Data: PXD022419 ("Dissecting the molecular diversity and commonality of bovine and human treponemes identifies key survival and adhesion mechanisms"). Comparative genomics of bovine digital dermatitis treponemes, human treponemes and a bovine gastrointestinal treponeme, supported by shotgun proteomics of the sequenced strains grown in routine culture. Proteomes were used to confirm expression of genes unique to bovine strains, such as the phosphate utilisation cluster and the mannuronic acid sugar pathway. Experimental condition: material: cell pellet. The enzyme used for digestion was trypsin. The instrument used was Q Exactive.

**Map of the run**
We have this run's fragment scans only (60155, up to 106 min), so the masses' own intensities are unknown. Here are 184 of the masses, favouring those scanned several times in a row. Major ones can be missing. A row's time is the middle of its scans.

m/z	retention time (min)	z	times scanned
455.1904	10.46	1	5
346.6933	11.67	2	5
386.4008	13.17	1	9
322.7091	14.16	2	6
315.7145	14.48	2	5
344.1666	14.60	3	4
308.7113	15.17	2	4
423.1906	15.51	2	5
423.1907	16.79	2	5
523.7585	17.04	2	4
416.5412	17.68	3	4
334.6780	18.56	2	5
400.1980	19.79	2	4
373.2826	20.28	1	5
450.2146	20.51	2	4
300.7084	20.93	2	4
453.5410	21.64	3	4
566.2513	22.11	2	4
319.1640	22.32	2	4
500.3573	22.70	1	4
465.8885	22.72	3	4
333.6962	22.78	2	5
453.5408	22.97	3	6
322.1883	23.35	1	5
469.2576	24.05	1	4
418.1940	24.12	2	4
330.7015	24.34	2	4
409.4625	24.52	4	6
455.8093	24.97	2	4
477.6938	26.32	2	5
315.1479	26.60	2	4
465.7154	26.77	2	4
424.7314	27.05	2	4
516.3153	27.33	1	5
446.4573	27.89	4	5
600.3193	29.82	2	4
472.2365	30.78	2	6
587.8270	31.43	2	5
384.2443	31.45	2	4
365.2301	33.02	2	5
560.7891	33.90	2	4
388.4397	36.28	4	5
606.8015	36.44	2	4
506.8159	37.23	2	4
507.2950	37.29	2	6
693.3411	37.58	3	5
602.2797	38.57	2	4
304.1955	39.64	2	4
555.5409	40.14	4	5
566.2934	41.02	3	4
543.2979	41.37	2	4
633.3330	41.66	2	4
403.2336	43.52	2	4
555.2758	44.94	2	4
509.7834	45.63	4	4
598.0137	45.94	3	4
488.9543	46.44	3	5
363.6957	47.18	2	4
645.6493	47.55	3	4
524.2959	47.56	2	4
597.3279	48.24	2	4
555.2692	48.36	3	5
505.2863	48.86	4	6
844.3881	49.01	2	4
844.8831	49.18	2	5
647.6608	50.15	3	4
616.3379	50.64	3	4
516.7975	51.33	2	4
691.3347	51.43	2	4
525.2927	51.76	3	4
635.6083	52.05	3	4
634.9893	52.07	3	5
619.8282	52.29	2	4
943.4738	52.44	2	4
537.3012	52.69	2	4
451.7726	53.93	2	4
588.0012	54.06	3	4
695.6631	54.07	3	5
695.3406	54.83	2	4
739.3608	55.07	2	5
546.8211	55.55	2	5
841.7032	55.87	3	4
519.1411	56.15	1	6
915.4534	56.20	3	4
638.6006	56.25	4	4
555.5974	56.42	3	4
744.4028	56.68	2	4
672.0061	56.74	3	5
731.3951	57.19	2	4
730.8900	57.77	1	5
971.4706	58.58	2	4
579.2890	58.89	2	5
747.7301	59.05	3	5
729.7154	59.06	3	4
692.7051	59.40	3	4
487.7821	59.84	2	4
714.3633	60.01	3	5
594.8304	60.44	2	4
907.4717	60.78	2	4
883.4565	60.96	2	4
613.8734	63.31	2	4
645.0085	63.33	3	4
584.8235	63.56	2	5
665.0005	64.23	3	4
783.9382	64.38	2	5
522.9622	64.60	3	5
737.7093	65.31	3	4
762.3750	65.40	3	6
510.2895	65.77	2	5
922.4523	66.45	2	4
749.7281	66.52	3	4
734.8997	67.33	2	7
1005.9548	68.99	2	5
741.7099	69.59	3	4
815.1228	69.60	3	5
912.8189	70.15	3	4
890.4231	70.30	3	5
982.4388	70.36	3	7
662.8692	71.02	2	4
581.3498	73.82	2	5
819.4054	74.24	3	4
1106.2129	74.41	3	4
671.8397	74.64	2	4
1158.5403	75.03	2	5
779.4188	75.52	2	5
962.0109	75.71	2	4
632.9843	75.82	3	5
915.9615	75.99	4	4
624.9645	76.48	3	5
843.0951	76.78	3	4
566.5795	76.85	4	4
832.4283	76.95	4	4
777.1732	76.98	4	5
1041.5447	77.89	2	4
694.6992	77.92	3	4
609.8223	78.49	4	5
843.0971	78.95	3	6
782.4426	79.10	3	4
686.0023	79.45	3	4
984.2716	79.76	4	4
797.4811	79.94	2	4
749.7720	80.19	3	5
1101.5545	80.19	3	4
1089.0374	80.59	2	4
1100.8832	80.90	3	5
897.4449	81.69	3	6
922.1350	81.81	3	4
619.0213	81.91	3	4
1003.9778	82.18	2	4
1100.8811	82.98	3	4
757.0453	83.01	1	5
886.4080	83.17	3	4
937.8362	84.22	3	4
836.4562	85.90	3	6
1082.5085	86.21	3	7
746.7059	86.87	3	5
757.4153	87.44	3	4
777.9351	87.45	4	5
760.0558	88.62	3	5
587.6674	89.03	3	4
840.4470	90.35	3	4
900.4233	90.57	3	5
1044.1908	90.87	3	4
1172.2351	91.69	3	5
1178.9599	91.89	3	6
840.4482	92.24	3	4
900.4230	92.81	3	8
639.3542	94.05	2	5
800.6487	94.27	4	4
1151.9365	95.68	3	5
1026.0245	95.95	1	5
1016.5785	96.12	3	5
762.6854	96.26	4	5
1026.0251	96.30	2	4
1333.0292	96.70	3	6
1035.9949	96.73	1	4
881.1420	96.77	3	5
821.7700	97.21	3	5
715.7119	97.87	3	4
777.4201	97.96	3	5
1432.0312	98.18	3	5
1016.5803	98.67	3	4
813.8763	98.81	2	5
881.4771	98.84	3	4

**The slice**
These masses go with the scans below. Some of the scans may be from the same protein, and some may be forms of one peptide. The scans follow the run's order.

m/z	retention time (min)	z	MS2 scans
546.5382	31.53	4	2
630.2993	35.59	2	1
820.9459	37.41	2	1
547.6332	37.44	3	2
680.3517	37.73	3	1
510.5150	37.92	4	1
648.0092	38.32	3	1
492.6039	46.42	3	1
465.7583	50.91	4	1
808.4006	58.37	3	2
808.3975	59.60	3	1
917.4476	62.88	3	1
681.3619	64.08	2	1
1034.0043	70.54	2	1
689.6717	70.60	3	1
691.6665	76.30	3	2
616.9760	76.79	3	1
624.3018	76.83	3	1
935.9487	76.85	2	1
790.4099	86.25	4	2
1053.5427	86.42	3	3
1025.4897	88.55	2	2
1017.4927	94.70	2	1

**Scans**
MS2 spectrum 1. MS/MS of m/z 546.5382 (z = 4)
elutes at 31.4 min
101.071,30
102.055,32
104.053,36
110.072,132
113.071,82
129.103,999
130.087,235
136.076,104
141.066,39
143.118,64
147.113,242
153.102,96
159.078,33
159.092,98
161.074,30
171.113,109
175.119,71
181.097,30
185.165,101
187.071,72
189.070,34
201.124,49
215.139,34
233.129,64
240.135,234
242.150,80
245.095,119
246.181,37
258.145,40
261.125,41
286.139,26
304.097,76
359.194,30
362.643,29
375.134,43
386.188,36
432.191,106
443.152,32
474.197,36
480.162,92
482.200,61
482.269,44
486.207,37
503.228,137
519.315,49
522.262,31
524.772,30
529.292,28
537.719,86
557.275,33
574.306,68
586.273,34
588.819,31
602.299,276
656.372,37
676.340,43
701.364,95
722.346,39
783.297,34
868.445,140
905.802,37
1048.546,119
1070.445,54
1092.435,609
Fragment annotation: [(147.113, "y1+"), (246.181, "y2+"), (519.315, "y5+"), (656.372, "y6+"), (868.445, "y8+"), (432.191, "b4+"), (503.228, "b5+"), (602.299, "b6+"), (701.364, "b7+"), (129.103, "y1-H2O+"), (130.087, "y1-NH3+"), (201.124, "y4-NH3++"), (1048.546, "y10-CH4SO+"), (676.340, "y12-H2O++"), (486.207, "b5-NH3+"), (574.306, "a6+"), (286.139, "int DAV"), (304.097, "int GMD"), (375.134, "int GMDA"), (102.055, "E immonium"), (104.053, "M immonium"), (110.072, "H immonium")]
Candidate: KGMDAVVIEKPM[+15.9949]PDHTTAVK
Estimated probability: 90%
Other possibilities: -

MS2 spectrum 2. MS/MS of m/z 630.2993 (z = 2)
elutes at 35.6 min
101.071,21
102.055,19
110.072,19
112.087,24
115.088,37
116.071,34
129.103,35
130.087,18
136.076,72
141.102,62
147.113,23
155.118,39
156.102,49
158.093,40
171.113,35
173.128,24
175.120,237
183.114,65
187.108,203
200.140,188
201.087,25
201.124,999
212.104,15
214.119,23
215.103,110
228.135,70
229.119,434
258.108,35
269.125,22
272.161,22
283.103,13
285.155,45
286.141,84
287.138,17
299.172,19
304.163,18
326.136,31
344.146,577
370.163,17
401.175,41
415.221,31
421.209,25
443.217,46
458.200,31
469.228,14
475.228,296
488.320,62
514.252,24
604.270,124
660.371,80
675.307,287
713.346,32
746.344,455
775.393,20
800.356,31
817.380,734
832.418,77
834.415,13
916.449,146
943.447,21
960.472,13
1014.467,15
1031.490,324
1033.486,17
Fragment annotation: [(175.120, "y1+"), (304.163, "y2+"), (475.228, "y4+"), (604.270, "y5+"), (675.307, "y6+"), (746.344, "y7+"), (817.380, "y8+"), (916.449, "y9+"), (229.119, "b2+"), (344.146, "b3+"), (443.217, "b4+"), (514.252, "b5+"), (158.093, "y1-NH3+"), (287.138, "y2-NH3+"), (401.175, "y3-NH3+"), (458.200, "y4-NH3+"), (800.356, "y8-NH3+"), (326.136, "b3-H2O+"), (201.124, "a2+"), (415.221, "a4+"), (171.113, "int VA"), (187.108, "int DV-CO"), (201.087, "int AE"), (214.119, "int AAA"), (215.103, "int DV"), (258.108, "int AEG"), (286.141, "int DVA"), (102.055, "E immonium"), (112.087, "R-NH3 immonium")]
Candidate: DIDVAAAEGNER
Estimated probability: 99%
Other possibilities: -
Probable second peptide in the scan: NIAQGDGDLTVR, 2+, precursor 629.83. Ions: b2+ 228.135, b3+ 299.172, y4+ 488.320, y6+ 660.371, y7+ 775.393, y8+ 832.418, y9+ 960.472

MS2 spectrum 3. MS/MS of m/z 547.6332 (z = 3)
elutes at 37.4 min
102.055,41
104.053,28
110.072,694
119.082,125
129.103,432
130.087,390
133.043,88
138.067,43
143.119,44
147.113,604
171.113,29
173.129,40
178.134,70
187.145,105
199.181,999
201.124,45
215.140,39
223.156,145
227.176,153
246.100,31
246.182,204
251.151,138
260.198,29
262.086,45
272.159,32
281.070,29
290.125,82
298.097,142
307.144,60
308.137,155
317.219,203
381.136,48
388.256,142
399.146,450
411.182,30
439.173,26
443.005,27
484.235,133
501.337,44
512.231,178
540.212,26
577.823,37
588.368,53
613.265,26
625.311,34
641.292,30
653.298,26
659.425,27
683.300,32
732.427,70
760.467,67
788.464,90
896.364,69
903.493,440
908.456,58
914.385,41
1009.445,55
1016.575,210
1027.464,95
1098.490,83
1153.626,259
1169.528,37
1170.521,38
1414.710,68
Fragment annotation: [(147.113, "y1+"), (246.182, "y2+"), (317.219, "y3+"), (388.256, "y4+"), (501.337, "y5+"), (588.368, "y6+"), (732.427, "y8+"), (903.493, "y10+"), (1016.575, "y11+"), (1153.626, "y12+"), (1414.710, "y14+"), (227.176, "b2+"), (625.311, "b5+"), (129.103, "y1-H2O+"), (130.087, "y1-NH3+"), (199.181, "a2+"), (143.119, "int LG-CO"), (171.113, "int LG"), (173.129, "int SL-CO"), (187.145, "int IT-CO"), (201.124, "int SL"), (215.140, "int IT"), (223.156, "int HL-CO"), (251.151, "int HL"), (262.086, "int TC[+57.0215]"), (272.159, "int SLA"), (298.097, "int C[+57.0215]H"), (381.136, "int TC[+57.0215]H-H2O"), (399.146, "int TC[+57.0215]H"), (411.182, "int C[+57.0215]HL"), (512.231, "int ITC[+57.0215]H"), (110.072, "H immonium"), (133.043, "C(cam) immonium")]
Candidate: IITC[+57.0215]HLGNGSSLAAVK
Estimated probability: 99%
Other possibilities: -

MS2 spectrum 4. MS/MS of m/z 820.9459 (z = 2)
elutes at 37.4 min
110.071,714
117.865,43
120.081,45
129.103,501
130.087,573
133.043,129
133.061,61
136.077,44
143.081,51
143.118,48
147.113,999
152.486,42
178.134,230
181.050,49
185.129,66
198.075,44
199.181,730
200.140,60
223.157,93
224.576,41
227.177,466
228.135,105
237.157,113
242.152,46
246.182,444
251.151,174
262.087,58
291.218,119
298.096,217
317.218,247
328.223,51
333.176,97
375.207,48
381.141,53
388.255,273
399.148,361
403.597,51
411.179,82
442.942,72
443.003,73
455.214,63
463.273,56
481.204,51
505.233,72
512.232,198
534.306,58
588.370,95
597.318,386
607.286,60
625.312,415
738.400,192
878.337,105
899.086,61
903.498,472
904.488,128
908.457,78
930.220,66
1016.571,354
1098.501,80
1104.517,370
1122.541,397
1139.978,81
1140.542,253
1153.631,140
The same neutral mass as scan 3, in a different charge state and at about the same time. Shared peaks include scan 3's y1+, y2+, y3+, y4+, y6+, y10+, y11+ and y12+.
Fragment annotation: [(147.113, "y1+"), (246.182, "y2+"), (317.218, "y3+"), (388.255, "y4+"), (588.370, "y6+"), (903.498, "y10+"), (1016.571, "y11+"), (1153.631, "y12+"), (227.177, "b2+"), (328.223, "b3+"), (625.312, "b5+"), (738.400, "b6+"), (1140.542, "b11+"), (129.103, "y1-H2O+"), (130.087, "y1-NH3+"), (1122.541, "b11-H2O+"), (199.181, "a2+"), (597.318, "a5+"), (143.081, "int AA"), (185.129, "int LA"), (223.157, "int HL-CO"), (251.151, "int HL"), (262.087, "int TC[+57.0215]"), (298.096, "int C[+57.0215]H"), (411.179, "int C[+57.0215]HL"), (512.232, "int ITC[+57.0215]H"), (110.071, "H immonium"), (133.043, "C(cam) immonium")]
Candidate: IITC[+57.0215]HLGNGSSLAAVK
Estimated probability: 99%
Other possibilities: -

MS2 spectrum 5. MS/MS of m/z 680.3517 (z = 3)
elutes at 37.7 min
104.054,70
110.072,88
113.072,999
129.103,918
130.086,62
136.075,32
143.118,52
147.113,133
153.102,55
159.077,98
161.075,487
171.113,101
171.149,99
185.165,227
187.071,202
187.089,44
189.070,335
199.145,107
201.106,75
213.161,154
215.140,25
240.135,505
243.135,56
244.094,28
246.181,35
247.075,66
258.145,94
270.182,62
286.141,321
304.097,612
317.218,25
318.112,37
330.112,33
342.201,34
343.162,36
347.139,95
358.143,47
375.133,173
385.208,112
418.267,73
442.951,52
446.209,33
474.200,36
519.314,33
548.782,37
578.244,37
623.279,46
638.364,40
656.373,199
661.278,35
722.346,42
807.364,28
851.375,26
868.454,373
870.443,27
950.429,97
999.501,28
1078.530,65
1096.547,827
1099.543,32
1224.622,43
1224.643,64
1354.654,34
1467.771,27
Relative to scan 1, the neutral mass is about 144.09 Da lighter. Shared peaks include scan 1's y1+, y2+, y5+, y6+ and y8+.
Fragment annotation: [(147.113, "y1+"), (246.181, "y2+"), (317.218, "y3+"), (418.267, "y4+"), (519.314, "y5+"), (656.373, "y6+"), (868.454, "y8+"), (999.501, "y9+"), (1096.547, "y10+"), (548.782, "y10++"), (1224.643, "y11+"), (189.070, "b2+"), (304.097, "b3+"), (375.133, "b4+"), (474.200, "b5+"), (129.103, "y1-H2O+"), (130.086, "y1-NH3+"), (638.364, "y6-H2O+"), (1078.530, "y10-H2O+"), (161.075, "a2+"), (347.139, "a4+"), (446.209, "a5+"), (143.118, "int AV-CO"), (159.077, "int DA-CO"), (171.113, "int AV"), (171.149, "int VV-CO"), (185.165, "int VI-CO"), (187.071, "int DA"), (199.145, "int VV"), (213.161, "int VI"), (215.140, "int IE-CO"), (240.135, "int EK-H2O"), (243.135, "int IE"), (247.075, "int MD"), (258.145, "int EK"), (270.182, "int AVV"), (286.141, "int DAV"), (318.112, "int MDA"), (342.201, "int VIE"), (385.208, "int DAVV"), (578.244, "int PMPDH"), (623.279, "int PDHTTA"), (104.054, "M immonium"), (110.072, "H immonium")]
Candidate: GMDAVVIEKPMPDHTTAVK
Estimated probability: 99%
Other possibilities: -

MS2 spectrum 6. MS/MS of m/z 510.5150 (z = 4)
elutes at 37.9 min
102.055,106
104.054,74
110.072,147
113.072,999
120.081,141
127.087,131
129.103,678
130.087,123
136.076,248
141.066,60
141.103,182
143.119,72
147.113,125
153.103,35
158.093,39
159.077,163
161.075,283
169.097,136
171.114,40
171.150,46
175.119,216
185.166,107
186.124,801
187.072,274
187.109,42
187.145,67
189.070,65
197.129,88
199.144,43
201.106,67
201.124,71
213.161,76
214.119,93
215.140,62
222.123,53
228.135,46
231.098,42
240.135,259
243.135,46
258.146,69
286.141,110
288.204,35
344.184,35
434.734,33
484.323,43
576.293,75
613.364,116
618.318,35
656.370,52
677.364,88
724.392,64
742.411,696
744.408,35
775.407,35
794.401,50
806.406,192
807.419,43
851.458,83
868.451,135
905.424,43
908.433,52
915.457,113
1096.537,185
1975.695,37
Same neutral mass as scan 5, at another charge and at about the same time. The peaks in common include that scan's b2+, y1+, y6+, y8+ and y10+.
Fragment annotation: [(147.113, "y1+"), (656.370, "y6+"), (868.451, "y8+"), (434.734, "y8++"), (1096.537, "y10+"), (189.070, "b2+"), (129.103, "y1-H2O+"), (130.087, "y1-NH3+"), (201.124, "y4-NH3++"), (161.075, "a2+"), (102.055, "E immonium"), (104.054, "M immonium"), (110.072, "H immonium")]
Candidate: GMDAVVIEKPMPDHTTAVK
Estimated probability: 90%
Other possibilities: -

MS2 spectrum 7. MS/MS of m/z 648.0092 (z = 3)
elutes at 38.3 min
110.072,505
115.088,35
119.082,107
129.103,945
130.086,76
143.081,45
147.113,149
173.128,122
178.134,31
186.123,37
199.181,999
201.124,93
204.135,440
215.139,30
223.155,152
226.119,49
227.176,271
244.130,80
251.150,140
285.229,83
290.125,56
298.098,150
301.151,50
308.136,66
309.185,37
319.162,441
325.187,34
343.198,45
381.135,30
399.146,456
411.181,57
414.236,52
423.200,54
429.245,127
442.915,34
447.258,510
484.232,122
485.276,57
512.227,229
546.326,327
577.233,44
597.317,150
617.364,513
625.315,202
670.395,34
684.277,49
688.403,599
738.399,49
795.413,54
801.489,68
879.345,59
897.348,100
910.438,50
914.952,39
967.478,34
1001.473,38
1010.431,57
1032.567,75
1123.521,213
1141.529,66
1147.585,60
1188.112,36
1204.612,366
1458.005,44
Compared with scan 3, the neutral mass is about 301.13 Da heavier. Recurring here: that scan's b2+, b5+ and y1+. Moved by the same mass: scan 3's y10+ to 1204.612 (y13+ here).
Fragment annotation: [(147.113, "y1+"), (204.135, "y2+"), (319.162, "y3+"), (447.258, "y4+"), (546.326, "y5+"), (617.364, "y6+"), (309.185, "y6++"), (688.403, "y7+"), (801.489, "y8+"), (1032.567, "y11+"), (1147.585, "y12+"), (1204.612, "y13+"), (914.952, "y18++"), (227.176, "b2+"), (625.315, "b5+"), (738.399, "b6+"), (795.413, "b7+"), (910.438, "b8+"), (967.478, "b9+"), (484.232, "b9++"), (1141.529, "b11+"), (129.103, "y1-H2O+"), (130.086, "y1-NH3+"), (186.123, "y2-H2O+"), (301.151, "y3-H2O+"), (429.245, "y4-H2O+"), (670.395, "y7-H2O+"), (1123.521, "b11-H2O+"), (199.181, "a2+"), (597.317, "a5+"), (115.088, "int AA-CO"), (143.081, "int AA"), (173.128, "int SL-CO"), (201.124, "int SL"), (215.139, "int IT"), (223.155, "int HL-CO"), (244.130, "int KD"), (251.150, "int HL"), (298.098, "int C[+57.0215]H"), (343.198, "int VKD"), (381.135, "int TC[+57.0215]H-H2O"), (399.146, "int TC[+57.0215]H"), (411.181, "int C[+57.0215]HL"), (414.236, "int AVKD"), (423.200, "int HLGN[+0.9840]"), (512.227, "int ITC[+57.0215]H"), (110.072, "H immonium")]
Candidate: IITC[+57.0215]HLGN[+0.9840]GSSLAAVKDGK
Estimated probability: 99%
Other possibilities: -

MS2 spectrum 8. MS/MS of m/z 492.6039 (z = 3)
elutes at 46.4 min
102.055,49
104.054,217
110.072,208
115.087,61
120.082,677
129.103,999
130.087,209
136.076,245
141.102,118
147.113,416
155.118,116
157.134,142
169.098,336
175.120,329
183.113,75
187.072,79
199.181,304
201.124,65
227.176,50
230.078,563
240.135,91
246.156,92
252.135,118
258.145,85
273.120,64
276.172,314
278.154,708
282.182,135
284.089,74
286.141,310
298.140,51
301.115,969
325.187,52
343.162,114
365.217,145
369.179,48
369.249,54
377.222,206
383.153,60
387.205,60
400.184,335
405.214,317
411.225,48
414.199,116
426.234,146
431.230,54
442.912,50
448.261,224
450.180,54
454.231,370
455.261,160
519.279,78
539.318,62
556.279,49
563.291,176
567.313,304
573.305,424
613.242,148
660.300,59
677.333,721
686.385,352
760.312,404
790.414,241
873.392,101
Fragment annotation: [(147.113, "y1+"), (278.154, "y2+"), (377.222, "y3+"), (448.261, "y4+"), (563.291, "y5+"), (677.333, "y6+"), (790.414, "y7+"), (276.172, "b2+"), (405.214, "b3+"), (573.305, "b5+"), (686.385, "b6+"), (129.103, "y1-H2O+"), (130.087, "y1-NH3+"), (431.230, "y4-NH3+"), (660.300, "y6-NH3+"), (387.205, "b3-H2O+"), (556.279, "b5-NH3+"), (282.182, "int PAI"), (286.141, "int DAV"), (298.140, "int EPA"), (301.115, "int NDA"), (343.162, "int IND"), (400.184, "int NDAV"), (411.225, "int EPAI"), (414.199, "int INDA"), (426.234, "int KEPA"), (102.055, "E immonium"), (104.054, "M immonium"), (120.082, "F immonium")]
Candidate: FKEPAIINDAVMK
Estimated probability: 99%
Other possibilities: -

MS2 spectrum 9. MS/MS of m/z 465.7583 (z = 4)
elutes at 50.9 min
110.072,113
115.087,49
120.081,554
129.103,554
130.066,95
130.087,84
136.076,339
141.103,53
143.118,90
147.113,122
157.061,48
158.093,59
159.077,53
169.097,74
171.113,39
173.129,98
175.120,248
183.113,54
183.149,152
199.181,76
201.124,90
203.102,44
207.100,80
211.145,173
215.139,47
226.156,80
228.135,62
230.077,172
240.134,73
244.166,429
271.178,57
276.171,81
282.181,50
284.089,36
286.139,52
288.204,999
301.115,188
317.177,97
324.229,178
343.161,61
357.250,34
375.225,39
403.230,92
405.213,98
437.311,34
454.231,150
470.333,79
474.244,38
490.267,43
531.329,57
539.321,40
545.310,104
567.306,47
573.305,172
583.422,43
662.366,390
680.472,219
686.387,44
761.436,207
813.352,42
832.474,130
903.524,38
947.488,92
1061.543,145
Against scan 8, the neutral mass is about 384.21 Da heavier. Shared peaks include that scan's b2+, b3+, b5+ and b6+. Shifted by that mass: that scan's y1+ to 531.329 (y4+ here), y2+ to 662.366 (y5+ here), y3+ to 761.436 (y6+ here), y4+ to 832.474 (y7+ here), y6+ to 1061.543 (y9+ here).
Fragment annotation: [(175.120, "y1+"), (288.204, "y2+"), (403.230, "y3+"), (531.329, "y4+"), (662.366, "y5+"), (761.436, "y6+"), (832.474, "y7+"), (1061.543, "y9+"), (276.171, "b2+"), (405.213, "b3+"), (573.305, "b5+"), (686.387, "b6+"), (158.093, "y1-NH3+"), (271.178, "y2-NH3+"), (545.310, "a5+"), (141.103, "int PA-CO"), (143.118, "int AV-CO"), (169.097, "int PA"), (171.113, "int AV"), (228.135, "int IN"), (230.077, "int ND"), (282.181, "int PAI"), (286.139, "int DAV"), (301.115, "int NDA"), (343.161, "int IND"), (120.081, "F immonium")]
Candidate: FKEPAIINDAVMKDIR
Estimated probability: 99%
Other possibilities: -

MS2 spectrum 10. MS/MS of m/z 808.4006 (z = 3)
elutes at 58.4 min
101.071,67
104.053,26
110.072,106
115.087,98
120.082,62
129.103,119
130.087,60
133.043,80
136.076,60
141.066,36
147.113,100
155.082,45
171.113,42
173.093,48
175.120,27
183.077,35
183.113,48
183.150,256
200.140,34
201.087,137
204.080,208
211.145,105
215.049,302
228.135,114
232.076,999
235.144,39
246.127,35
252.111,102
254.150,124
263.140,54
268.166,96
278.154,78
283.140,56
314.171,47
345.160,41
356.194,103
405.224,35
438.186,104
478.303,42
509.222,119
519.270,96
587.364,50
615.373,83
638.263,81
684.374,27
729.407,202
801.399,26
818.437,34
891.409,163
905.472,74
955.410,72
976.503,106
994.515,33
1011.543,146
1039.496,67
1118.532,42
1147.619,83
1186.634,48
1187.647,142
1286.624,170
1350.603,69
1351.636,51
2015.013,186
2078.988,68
Fragment annotation: [(147.113, "y1+"), (278.154, "y2+"), (438.186, "y3+"), (509.222, "y4+"), (638.263, "y5+"), (955.410, "y8+"), (232.076, "b2+"), (345.160, "b3+"), (129.103, "y1-H2O+"), (130.087, "y1-NH3+"), (891.409, "y8-CH4SO+"), (1118.532, "y10-CH4SO+"), (1286.624, "y12-CH4SO+"), (2015.013, "y19-CH4SO+"), (204.080, "a2+"), (268.166, "int PLG"), (283.140, "int NPA"), (314.171, "int IEA"), (405.224, "int GPLH"), (478.303, "int PLGPL"), (104.053, "M immonium"), (110.072, "H immonium"), (133.043, "C(cam) immonium")]
Candidate: AC[+57.0215]IPLGPLHNPANIM[+15.9949]GIEAC[+57.0215]MK
Estimated probability: 90%
Other possibilities: -

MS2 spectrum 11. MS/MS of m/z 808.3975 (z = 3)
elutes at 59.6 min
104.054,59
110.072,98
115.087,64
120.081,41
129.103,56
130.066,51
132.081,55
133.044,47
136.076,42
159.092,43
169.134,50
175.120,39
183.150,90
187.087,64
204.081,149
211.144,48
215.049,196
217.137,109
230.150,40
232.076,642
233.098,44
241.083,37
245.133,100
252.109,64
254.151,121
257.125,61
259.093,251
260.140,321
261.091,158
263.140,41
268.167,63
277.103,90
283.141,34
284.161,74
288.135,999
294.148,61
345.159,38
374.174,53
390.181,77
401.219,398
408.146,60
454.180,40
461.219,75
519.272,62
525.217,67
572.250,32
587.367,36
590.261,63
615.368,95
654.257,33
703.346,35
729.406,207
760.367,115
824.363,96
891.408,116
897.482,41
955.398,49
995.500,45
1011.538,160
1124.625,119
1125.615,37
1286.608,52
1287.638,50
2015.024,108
Same precursor as scan 10. A modification may sit on another residue here, which would move the fragments between the two sites. The peaks in common include that scan's b2+, b3+ and y8+.
Fragment annotation: [(294.148, "y2+"), (454.180, "y3+"), (525.217, "y4+"), (654.257, "y5+"), (824.363, "y7+"), (955.398, "y8+"), (232.076, "b2+"), (345.159, "b3+"), (129.103, "y1-H2O+"), (230.150, "y2-CH4SO+"), (390.181, "y3-CH4SO+"), (461.219, "y4-CH4SO+"), (590.261, "y5-CH4SO+"), (703.346, "y6-CH4SO+"), (760.367, "y7-CH4SO+"), (891.408, "y8-CH4SO+"), (2015.024, "y19-CH4SO+"), (204.081, "a2+"), (104.054, "M immonium"), (110.072, "H immonium"), (133.044, "C(cam) immonium")]
Candidate: AC[+57.0215]IPLGPLHNPANIMGIEAC[+57.0215]M[+15.9949]K
Estimated probability: 90%
Other possibilities: -

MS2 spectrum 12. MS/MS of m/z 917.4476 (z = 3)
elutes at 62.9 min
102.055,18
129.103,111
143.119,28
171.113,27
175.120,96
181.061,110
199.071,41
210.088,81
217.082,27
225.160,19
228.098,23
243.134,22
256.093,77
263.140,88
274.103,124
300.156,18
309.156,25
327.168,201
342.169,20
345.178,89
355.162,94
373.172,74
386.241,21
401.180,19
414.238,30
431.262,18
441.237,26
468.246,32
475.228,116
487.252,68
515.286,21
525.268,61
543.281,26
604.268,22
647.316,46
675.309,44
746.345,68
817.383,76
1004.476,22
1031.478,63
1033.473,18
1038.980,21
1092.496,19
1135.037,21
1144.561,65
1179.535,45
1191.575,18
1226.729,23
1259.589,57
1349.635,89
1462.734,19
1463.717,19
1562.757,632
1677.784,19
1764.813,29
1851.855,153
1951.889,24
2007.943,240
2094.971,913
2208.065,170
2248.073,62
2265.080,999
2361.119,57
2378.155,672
Compared with scan 2, the neutral mass is about 1490.74 Da heavier. The peaks in common include that scan's y1+, y4+, y5+, y6+, y7+ and y8+.
Fragment annotation: [(175.120, "y1+"), (475.228, "y4+"), (604.268, "y5+"), (675.309, "y6+"), (746.345, "y7+"), (817.383, "y8+"), (1031.478, "y10+"), (1144.561, "y11+"), (1259.589, "y12+"), (1562.757, "y14+"), (1677.784, "y15+"), (1764.813, "y16+"), (1851.855, "y17+"), (2007.943, "y19+"), (1004.476, "y19++"), (2094.971, "y20+"), (2208.065, "y21+"), (2265.080, "y22+"), (2378.155, "y23+"), (217.082, "b2+"), (274.103, "b3+"), (373.172, "b4+"), (543.281, "b6+"), (401.180, "y3-NH3+"), (1038.980, "y20-H2O++"), (2248.073, "y22-NH3+"), (2361.119, "y23-NH3+"), (199.071, "b2-H2O+"), (256.093, "b3-H2O+"), (355.162, "b4-H2O+"), (468.246, "b5-H2O+"), (525.268, "b6-H2O+"), (102.055, "a1+"), (345.178, "a4+"), (515.286, "a6+"), (143.119, "int LG-CO"), (171.113, "int LG")]
Candidate: ESGVLGISGVSSDFRDIDVAAAEGNER
Estimated probability: 99%
Other possibilities: -

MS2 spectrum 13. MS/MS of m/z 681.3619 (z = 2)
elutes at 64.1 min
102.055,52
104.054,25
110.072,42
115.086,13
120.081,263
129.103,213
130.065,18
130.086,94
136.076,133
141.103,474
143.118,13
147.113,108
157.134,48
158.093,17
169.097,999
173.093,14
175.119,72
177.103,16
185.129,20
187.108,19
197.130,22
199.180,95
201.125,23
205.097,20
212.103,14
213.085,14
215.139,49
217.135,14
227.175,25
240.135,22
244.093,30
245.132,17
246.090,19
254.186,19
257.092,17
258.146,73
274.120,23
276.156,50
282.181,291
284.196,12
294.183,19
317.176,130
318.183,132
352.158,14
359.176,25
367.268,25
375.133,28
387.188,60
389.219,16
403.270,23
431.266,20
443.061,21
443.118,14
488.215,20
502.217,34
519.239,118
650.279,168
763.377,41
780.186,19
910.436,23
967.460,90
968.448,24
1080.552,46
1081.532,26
Fragment annotation: [(147.113, "y1+"), (276.156, "y2+"), (519.239, "y4+"), (650.279, "y5+"), (763.377, "y6+"), (910.436, "y7+"), (967.460, "y8+"), (1080.552, "y9+"), (169.097, "b2+"), (282.181, "b3+"), (129.103, "y1-H2O+"), (130.086, "y1-NH3+"), (258.146, "y2-H2O+"), (387.188, "y3-H2O+"), (502.217, "y4-NH3+"), (141.103, "a2+"), (254.186, "a3+"), (157.134, "int AI-CO"), (177.103, "int GF-CO"), (185.129, "int AI"), (199.180, "int II-CO"), (205.097, "int GF"), (217.135, "int IM-CO"), (227.175, "int II"), (244.093, "int NE"), (245.132, "int IM"), (246.090, "int MN"), (284.196, "int IIG"), (318.183, "int IGF"), (359.176, "int IMN"), (375.133, "int MNE"), (431.266, "int IIGF"), (488.215, "int IMNE"), (102.055, "E immonium"), (104.054, "M immonium"), (120.081, "F immonium")]
Candidate: PAIIGFIMNEEK
Estimated probability: 99%
Other possibilities: -

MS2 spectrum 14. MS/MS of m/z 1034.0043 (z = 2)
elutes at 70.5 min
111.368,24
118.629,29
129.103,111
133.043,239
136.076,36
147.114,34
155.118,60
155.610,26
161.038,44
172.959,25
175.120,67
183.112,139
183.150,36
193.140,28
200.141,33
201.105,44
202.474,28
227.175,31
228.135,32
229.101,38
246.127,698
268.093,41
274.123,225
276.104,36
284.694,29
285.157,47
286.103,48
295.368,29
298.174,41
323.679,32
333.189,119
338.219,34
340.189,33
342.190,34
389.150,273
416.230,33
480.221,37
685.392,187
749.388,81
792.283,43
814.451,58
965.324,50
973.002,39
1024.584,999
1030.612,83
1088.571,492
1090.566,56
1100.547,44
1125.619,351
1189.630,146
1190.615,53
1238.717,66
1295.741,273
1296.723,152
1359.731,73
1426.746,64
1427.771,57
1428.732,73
Fragment annotation: [(175.120, "y1+"), (333.189, "y3+"), (480.221, "y4+"), (749.388, "y7+"), (1088.571, "y10+"), (1189.630, "y11+"), (1359.731, "y13+"), (274.123, "b2+"), (389.150, "b3+"), (1024.584, "y10-CH4SO+"), (1238.717, "y12-CH4SO+"), (1295.741, "y13-CH4SO+"), (133.043, "a1+"), (246.127, "a2+"), (276.104, "int SMG"), (340.189, "int PLE")]
Candidate: C[+57.0215]IDTSMGLTPLEGLVM[+15.9949]GTR
Estimated probability: 99%
Other possibilities: -

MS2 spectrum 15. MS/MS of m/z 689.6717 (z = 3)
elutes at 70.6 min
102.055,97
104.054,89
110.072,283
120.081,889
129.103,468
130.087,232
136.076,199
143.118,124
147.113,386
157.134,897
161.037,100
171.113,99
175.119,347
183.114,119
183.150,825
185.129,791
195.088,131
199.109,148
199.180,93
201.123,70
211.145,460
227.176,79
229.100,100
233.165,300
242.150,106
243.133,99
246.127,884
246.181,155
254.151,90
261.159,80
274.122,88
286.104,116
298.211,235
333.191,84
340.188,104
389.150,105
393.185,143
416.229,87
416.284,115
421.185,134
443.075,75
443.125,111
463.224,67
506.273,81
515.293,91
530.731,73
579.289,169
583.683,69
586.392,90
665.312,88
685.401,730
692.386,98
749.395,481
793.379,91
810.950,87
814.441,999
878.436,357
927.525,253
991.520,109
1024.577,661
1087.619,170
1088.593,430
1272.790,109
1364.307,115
The same neutral mass as scan 14, in a different charge state and at about the same time. The peaks in common include scan 14's b2+, b3+, y1+, y3+, y7+ and y10+.
Fragment annotation: [(175.119, "y1+"), (333.191, "y3+"), (579.289, "y5+"), (692.386, "y6+"), (749.395, "y7+"), (878.436, "y8+"), (991.520, "y9+"), (1088.593, "y10+"), (274.122, "b2+"), (389.150, "b3+"), (416.229, "y4-CH4SO+"), (515.293, "y5-CH4SO+"), (685.401, "y7-CH4SO+"), (814.441, "y8-CH4SO+"), (927.525, "y9-CH4SO+"), (1024.577, "y10-CH4SO+"), (246.127, "a2+"), (340.188, "int PLE"), (102.055, "E immonium"), (104.054, "M immonium")]
Candidate: C[+57.0215]IDTSMGLTPLEGLVM[+15.9949]GTR
Estimated probability: 99%
Other possibilities: -

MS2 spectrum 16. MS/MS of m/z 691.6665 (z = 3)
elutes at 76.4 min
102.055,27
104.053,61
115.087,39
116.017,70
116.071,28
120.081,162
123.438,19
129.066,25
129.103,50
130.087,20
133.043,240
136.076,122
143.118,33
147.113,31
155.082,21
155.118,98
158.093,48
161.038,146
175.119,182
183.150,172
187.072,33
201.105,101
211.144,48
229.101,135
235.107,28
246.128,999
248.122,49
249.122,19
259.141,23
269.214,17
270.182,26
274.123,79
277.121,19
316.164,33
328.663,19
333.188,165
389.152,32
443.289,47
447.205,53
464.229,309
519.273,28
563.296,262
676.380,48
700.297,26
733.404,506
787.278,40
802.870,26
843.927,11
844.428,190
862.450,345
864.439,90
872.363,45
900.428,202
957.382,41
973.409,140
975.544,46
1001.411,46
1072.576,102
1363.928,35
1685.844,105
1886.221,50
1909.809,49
Relative to scan 14, this peptide measures about 5.98 Da heavier. Shared peaks include scan 14's b2+, y1+ and y3+.
Fragment annotation: [(175.119, "y1+"), (333.188, "y3+"), (464.229, "y4+"), (563.296, "y5+"), (676.380, "y6+"), (733.404, "y7+"), (862.450, "y8+"), (975.544, "y9+"), (1072.576, "y10+"), (900.428, "y17++"), (274.123, "b2+"), (787.278, "b7+"), (1001.411, "b9+"), (158.093, "y1-NH3+"), (259.141, "y2-NH3+"), (316.164, "y3-NH3+"), (447.205, "y4-NH3+"), (844.428, "y8-H2O+"), (133.043, "a1+"), (246.128, "a2+"), (973.409, "a9+"), (183.150, "int PL-CO"), (187.072, "int EG"), (211.144, "int PL"), (270.182, "int GLV"), (102.055, "E immonium"), (104.053, "M immonium")]
Candidate: C[+57.0215]IDTSMGLTPLEGLVMGTR with a sodium ion in place of a proton (+21.982 Da) (unlocalised)
Estimated probability: 90%
Other possibilities: -

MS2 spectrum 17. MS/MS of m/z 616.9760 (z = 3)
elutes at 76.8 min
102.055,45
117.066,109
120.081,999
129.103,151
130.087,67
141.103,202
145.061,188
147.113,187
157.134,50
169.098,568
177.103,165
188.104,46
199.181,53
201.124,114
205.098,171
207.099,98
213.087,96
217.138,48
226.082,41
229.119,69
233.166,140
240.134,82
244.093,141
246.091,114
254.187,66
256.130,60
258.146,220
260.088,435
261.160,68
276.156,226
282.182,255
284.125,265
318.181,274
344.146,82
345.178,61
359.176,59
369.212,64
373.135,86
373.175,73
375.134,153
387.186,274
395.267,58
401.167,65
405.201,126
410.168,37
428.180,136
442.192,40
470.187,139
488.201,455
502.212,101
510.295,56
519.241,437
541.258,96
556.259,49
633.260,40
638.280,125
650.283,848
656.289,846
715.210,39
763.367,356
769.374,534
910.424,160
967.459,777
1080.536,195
Against scan 13, the neutral mass is about 487.20 Da heavier. Recurring here: scan 13's y1+, y2+, y4+, y5+, y6+, y8+ and y9+. Shifted by that mass: that scan's b2+ to 656.289 (b7+ here), b3+ to 769.374 (b8+ here).
Fragment annotation: [(147.113, "y1+"), (276.156, "y2+"), (405.201, "y3+"), (519.241, "y4+"), (650.283, "y5+"), (763.367, "y6+"), (967.459, "y8+"), (1080.536, "y9+"), (145.061, "b2+"), (260.088, "b3+"), (373.175, "b4+"), (488.201, "b5+"), (656.289, "b7+"), (769.374, "b8+"), (129.103, "y1-H2O+"), (130.087, "y1-NH3+"), (258.146, "y2-H2O+"), (387.186, "y3-H2O+"), (502.212, "y4-NH3+"), (633.260, "y5-NH3+"), (470.187, "b5-H2O+"), (638.280, "b7-H2O+"), (117.066, "a2+"), (345.178, "a4+"), (141.103, "int PA-CO"), (169.098, "int PA"), (177.103, "int GF-CO"), (201.124, "int DL-CO"), (205.098, "int GF"), (213.087, "int DP"), (226.082, "int NE-H2O"), (229.119, "int DL"), (233.166, "int FI-CO"), (244.093, "int NE"), (246.091, "int MN"), (261.160, "int FI"), (282.182, "int PAI"), (284.125, "int DPA"), (318.181, "int IGF"), (344.146, "int DLD"), (359.176, "int IMN"), (373.135, "int NEE"), (375.134, "int MNE"), (395.267, "int PAII"), (401.167, "int GDLD"), (102.055, "E immonium"), (120.081, "F immonium")]
Candidate: SGDLDPAIIGFIMNEEK
Estimated probability: 99%
Other possibilities: -

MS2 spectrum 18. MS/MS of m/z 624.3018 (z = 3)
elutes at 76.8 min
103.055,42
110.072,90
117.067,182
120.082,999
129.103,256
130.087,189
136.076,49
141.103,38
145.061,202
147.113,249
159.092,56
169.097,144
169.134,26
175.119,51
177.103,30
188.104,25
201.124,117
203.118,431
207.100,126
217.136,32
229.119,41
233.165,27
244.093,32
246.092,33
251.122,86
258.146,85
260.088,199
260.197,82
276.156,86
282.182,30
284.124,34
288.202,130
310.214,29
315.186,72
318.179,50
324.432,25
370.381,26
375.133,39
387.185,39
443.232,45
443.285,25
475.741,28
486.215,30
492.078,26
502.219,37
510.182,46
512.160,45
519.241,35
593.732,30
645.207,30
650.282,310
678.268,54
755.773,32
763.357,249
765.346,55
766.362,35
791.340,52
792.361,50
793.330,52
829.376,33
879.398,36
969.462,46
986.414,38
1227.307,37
Against scan 17, this peptide measures about 21.98 Da heavier. Shared peaks include scan 17's b2+, b3+, y1+, y2+, y4+, y5+ and y6+. Shifted by that mass: scan 17's b5+ to 510.182, b7+ to 678.268.
Fragment annotation: [(147.113, "y1+"), (276.156, "y2+"), (519.241, "y4+"), (650.282, "y5+"), (763.357, "y6+"), (145.061, "b2+"), (260.088, "b3+"), (510.182, "b5+"), (678.268, "b7+"), (129.103, "y1-H2O+"), (130.087, "y1-NH3+"), (258.146, "y2-H2O+"), (387.185, "y3-H2O+"), (502.219, "y4-NH3+"), (251.122, "y4-H2O++"), (117.067, "a2+"), (141.103, "int PA-CO"), (169.097, "int PA"), (201.124, "int DL-CO"), (229.119, "int DL"), (244.093, "int NE"), (246.092, "int MN"), (282.182, "int PAI"), (318.179, "int IGF"), (375.133, "int MNE"), (120.082, "F immonium")]
Candidate: SGDLDPAIIGFIMNEEK with a sodium ion in place of a proton (+21.982 Da); the site is not settled
Estimated probability: 90%
Other possibilities: -

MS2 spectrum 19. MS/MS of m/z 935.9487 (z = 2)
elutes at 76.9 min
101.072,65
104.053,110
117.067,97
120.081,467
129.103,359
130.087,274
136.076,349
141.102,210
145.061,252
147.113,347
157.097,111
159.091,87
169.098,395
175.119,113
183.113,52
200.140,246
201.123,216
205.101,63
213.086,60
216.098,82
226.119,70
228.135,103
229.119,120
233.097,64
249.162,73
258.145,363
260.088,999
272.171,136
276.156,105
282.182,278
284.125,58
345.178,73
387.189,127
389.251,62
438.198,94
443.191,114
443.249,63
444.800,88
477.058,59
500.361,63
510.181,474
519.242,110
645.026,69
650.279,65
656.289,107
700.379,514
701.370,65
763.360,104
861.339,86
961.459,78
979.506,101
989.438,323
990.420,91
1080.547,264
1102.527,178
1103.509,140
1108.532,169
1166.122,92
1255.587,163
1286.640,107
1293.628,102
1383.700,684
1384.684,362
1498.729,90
The same neutral mass and time as scan 18, whose b2+, b3+, b5+, y2+, y4+, y5+ and y6+ recur. So it is probably the same peptide, though this scan can't settle it alone.
Fragment annotation: -
Candidate: no reliable match

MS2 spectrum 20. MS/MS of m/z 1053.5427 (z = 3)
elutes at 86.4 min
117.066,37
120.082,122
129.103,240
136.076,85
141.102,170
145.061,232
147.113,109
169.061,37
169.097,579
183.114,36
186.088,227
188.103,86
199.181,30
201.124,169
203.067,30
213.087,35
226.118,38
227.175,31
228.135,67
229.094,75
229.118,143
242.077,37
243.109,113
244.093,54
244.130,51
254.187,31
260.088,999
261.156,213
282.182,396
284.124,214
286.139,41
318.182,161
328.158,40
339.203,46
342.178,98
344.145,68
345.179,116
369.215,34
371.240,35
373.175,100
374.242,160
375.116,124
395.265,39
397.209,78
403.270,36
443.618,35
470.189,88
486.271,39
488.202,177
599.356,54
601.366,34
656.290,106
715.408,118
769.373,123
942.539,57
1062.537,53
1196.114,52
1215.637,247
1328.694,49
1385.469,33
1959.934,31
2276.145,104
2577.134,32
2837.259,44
Compared with scan 17, this peptide measures about 1309.70 Da heavier. The peaks in common include scan 17's b2+, b3+, b4+, b5+, b7+, b8+ and y1+.
Fragment annotation: [(147.113, "y1+"), (261.156, "y2+"), (374.242, "y3+"), (601.366, "y5+"), (715.408, "y6+"), (942.539, "y8+"), (1215.637, "y11+"), (145.061, "b2+"), (260.088, "b3+"), (373.175, "b4+"), (488.202, "b5+"), (656.290, "b7+"), (769.373, "b8+"), (129.103, "y1-H2O+"), (244.130, "y2-NH3+"), (242.077, "b3-H2O+"), (470.189, "b5-H2O+"), (117.066, "a2+"), (345.179, "a4+"), (141.102, "int PA-CO"), (169.097, "int PA"), (183.114, "int IS-H2O"), (199.181, "int II-CO"), (201.124, "int IS"), (213.087, "int DP"), (227.175, "int II"), (228.135, "int QV"), (229.094, "int NN"), (229.118, "int DL"), (244.093, "int NE"), (282.182, "int PAI"), (284.124, "int DPA"), (286.139, "int GDL"), (318.182, "int IGF"), (342.178, "int QVN"), (344.145, "int DLD"), (395.265, "int PAII"), (397.209, "int LDPA"), (599.356, "int PAIIGF"), (120.082, "F immonium")]
Candidate: SGDLDPAIIGFIMNEEKISADQVNNILNK
Estimated probability: 99%
Other possibilities: -

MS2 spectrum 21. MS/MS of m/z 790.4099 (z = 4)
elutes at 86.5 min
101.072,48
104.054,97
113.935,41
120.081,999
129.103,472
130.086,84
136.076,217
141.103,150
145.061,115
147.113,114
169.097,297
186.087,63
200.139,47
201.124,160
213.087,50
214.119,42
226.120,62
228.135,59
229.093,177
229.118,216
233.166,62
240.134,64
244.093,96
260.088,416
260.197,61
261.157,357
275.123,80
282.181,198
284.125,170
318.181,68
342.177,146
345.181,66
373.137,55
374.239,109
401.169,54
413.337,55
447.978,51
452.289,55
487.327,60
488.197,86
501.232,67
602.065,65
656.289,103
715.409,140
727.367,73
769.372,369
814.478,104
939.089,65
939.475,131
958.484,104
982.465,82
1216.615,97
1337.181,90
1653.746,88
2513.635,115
The same neutral mass as scan 20, at another charge and at about the same time. Shared peaks include scan 20's b3+, b5+, b7+, b8+, y1+, y2+, y3+ and y6+.
Fragment annotation: [(147.113, "y1+"), (261.157, "y2+"), (374.239, "y3+"), (487.327, "y4+"), (715.409, "y6+"), (814.478, "y7+"), (145.061, "b2+"), (260.088, "b3+"), (488.197, "b5+"), (656.289, "b7+"), (769.372, "b8+"), (939.475, "b10+"), (129.103, "y1-H2O+"), (130.086, "y1-NH3+"), (141.103, "int PA-CO"), (169.097, "int PA"), (200.139, "int QV-CO"), (201.124, "int IS"), (213.087, "int DP"), (214.119, "int VN"), (228.135, "int QV"), (229.093, "int NN"), (229.118, "int DL"), (244.093, "int NE"), (282.181, "int PAI"), (284.125, "int DPA"), (318.181, "int IGF"), (342.177, "int QVN"), (373.137, "int NEE"), (401.169, "int GDLD"), (452.289, "int PAIIG"), (501.232, "int NEEK"), (101.072, "Q immonium"), (104.054, "M immonium"), (120.081, "F immonium")]
Candidate: SGDLDPAIIGFIMNEEKISADQVNNILNK
Estimated probability: 90%
Other possibilities: -

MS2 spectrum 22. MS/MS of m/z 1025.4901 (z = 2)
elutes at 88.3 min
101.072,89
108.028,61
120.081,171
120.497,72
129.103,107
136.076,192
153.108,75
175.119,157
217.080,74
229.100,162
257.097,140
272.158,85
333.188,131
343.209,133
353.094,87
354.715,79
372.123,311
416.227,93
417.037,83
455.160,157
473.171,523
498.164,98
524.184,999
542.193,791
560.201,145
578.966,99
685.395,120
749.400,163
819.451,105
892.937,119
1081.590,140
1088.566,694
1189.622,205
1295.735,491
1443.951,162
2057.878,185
Relative to scan 15, this peptide measures about 17.03 Da lighter. Recurring here: that scan's y1+, y3+ and y7+. Shifted by that mass: that scan's b2+ to 257.097, b3+ to 372.123.
Fragment annotation: [(175.119, "y1+"), (333.188, "y3+"), (749.400, "y7+"), (1088.566, "y10+"), (1189.622, "y11+"), (257.097, "b2+"), (372.123, "b3+"), (473.171, "b4+"), (560.201, "b5+"), (416.227, "y4-CH4SO+"), (685.395, "y7-CH4SO+"), (1295.735, "y13-CH4SO+"), (455.160, "b4-H2O+"), (542.193, "b5-H2O+"), (229.100, "a2+"), (217.080, "int DT")]
Candidate: C[+39.9949]IDTSMGLTPLEGLVM[+15.9949]GTR
Estimated probability: 75%
Other possibilities: -

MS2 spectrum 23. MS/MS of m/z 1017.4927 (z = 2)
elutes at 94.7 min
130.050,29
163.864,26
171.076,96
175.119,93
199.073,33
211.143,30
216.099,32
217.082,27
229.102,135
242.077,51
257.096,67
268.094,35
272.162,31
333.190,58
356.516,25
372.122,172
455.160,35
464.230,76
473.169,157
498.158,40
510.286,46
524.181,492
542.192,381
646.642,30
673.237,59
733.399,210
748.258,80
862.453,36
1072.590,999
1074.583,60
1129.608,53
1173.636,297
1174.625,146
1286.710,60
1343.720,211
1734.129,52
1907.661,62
Compared with scan 16, the neutral mass is about 39.01 Da lighter. Shared peaks include that scan's y1+, y3+, y4+, y7+, y8+ and y10+. Moved by the same mass: that scan's b7+ to 748.258.
Fragment annotation: [(175.119, "y1+"), (333.190, "y3+"), (464.230, "y4+"), (733.399, "y7+"), (862.453, "y8+"), (1072.590, "y10+"), (1173.636, "y11+"), (1286.710, "y12+"), (1343.720, "y13+"), (257.096, "b2+"), (372.122, "b3+"), (473.169, "b4+"), (748.258, "b7+"), (455.160, "b4-H2O+"), (542.192, "b5-H2O+"), (673.237, "b6-H2O+"), (229.102, "a2+"), (199.073, "int DT-H2O"), (211.143, "int PL"), (217.082, "int DT"), (272.162, "int GLT")]
Candidate: C[+39.9949]IDTSMGLTPLEGLVMGTR
Estimated probability: 75%
Other possibilities: -

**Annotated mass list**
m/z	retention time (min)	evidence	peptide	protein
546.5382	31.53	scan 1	KGMDAVVIEKPM[+15.9949]PDHTTAVK	ackA
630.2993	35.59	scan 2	DIDVAAAEGNER	ackA
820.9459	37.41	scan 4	IITC[+57.0215]HLGNGSSLAAVK	ackA
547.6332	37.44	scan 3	IITC[+57.0215]HLGNGSSLAAVK	ackA
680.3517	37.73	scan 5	GMDAVVIEKPMPDHTTAVK	ackA
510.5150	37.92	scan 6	GMDAVVIEKPMPDHTTAVK	ackA
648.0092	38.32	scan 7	IITC[+57.0215]HLGN[+0.9840]GSSLAAVKDGK	ackA
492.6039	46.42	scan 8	FKEPAIINDAVMK	ackA
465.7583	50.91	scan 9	FKEPAIINDAVMKDIR	ackA
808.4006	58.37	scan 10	AC[+57.0215]IPLGPLHNPANIM[+15.9949]GIEAC[+57.0215]MK	ackA
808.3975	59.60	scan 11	AC[+57.0215]IPLGPLHNPANIMGIEAC[+57.0215]M[+15.9949]K	ackA
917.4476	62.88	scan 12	ESGVLGISGVSSDFRDIDVAAAEGNER	ackA
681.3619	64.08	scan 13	PAIIGFIMNEEK	ackA
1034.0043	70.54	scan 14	C[+57.0215]IDTSMGLTPLEGLVM[+15.9949]GTR	ackA
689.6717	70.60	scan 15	C[+57.0215]IDTSMGLTPLEGLVM[+15.9949]GTR	ackA
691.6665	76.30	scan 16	C[+57.0215]IDTSMGLTPLEGLVMGTR with a sodium ion in place of a proton (+21.982 Da) (unlocalised)	ackA
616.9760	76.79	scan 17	SGDLDPAIIGFIMNEEK	ackA
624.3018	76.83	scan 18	SGDLDPAIIGFIMNEEK, carrying a sodium ion in place of a proton (+21.982 Da) at an undetermined site	ackA
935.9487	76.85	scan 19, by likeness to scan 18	SGDLDPAIIGFIMNEEK plus a sodium ion in place of a proton (+21.982 Da), site not determined	ackA
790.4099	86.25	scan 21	SGDLDPAIIGFIMNEEKISADQVNNILNK	ackA
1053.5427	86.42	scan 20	SGDLDPAIIGFIMNEEKISADQVNNILNK	ackA
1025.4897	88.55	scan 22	C[+39.9949]IDTSMGLTPLEGLVM[+15.9949]GTR (uncertain)	ackA, if the peptide is right
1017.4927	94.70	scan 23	C[+39.9949]IDTSMGLTPLEGLVMGTR (uncertain)	ackA, if the peptide is right

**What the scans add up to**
- Scans 1, 2, 3, 4, 5, 6, 7, 8, 9, 10, 11, 12, 13, 14, 15, 16, 17, 18, 20 and 21: 13 peptides of Acetate kinase (ackA, A0A0B7H073, Treponema phagedenis). These scans cover residues 46-65, 99-136 and 203-296 of its 396 residues. Scans 22 and 23 may belong here too.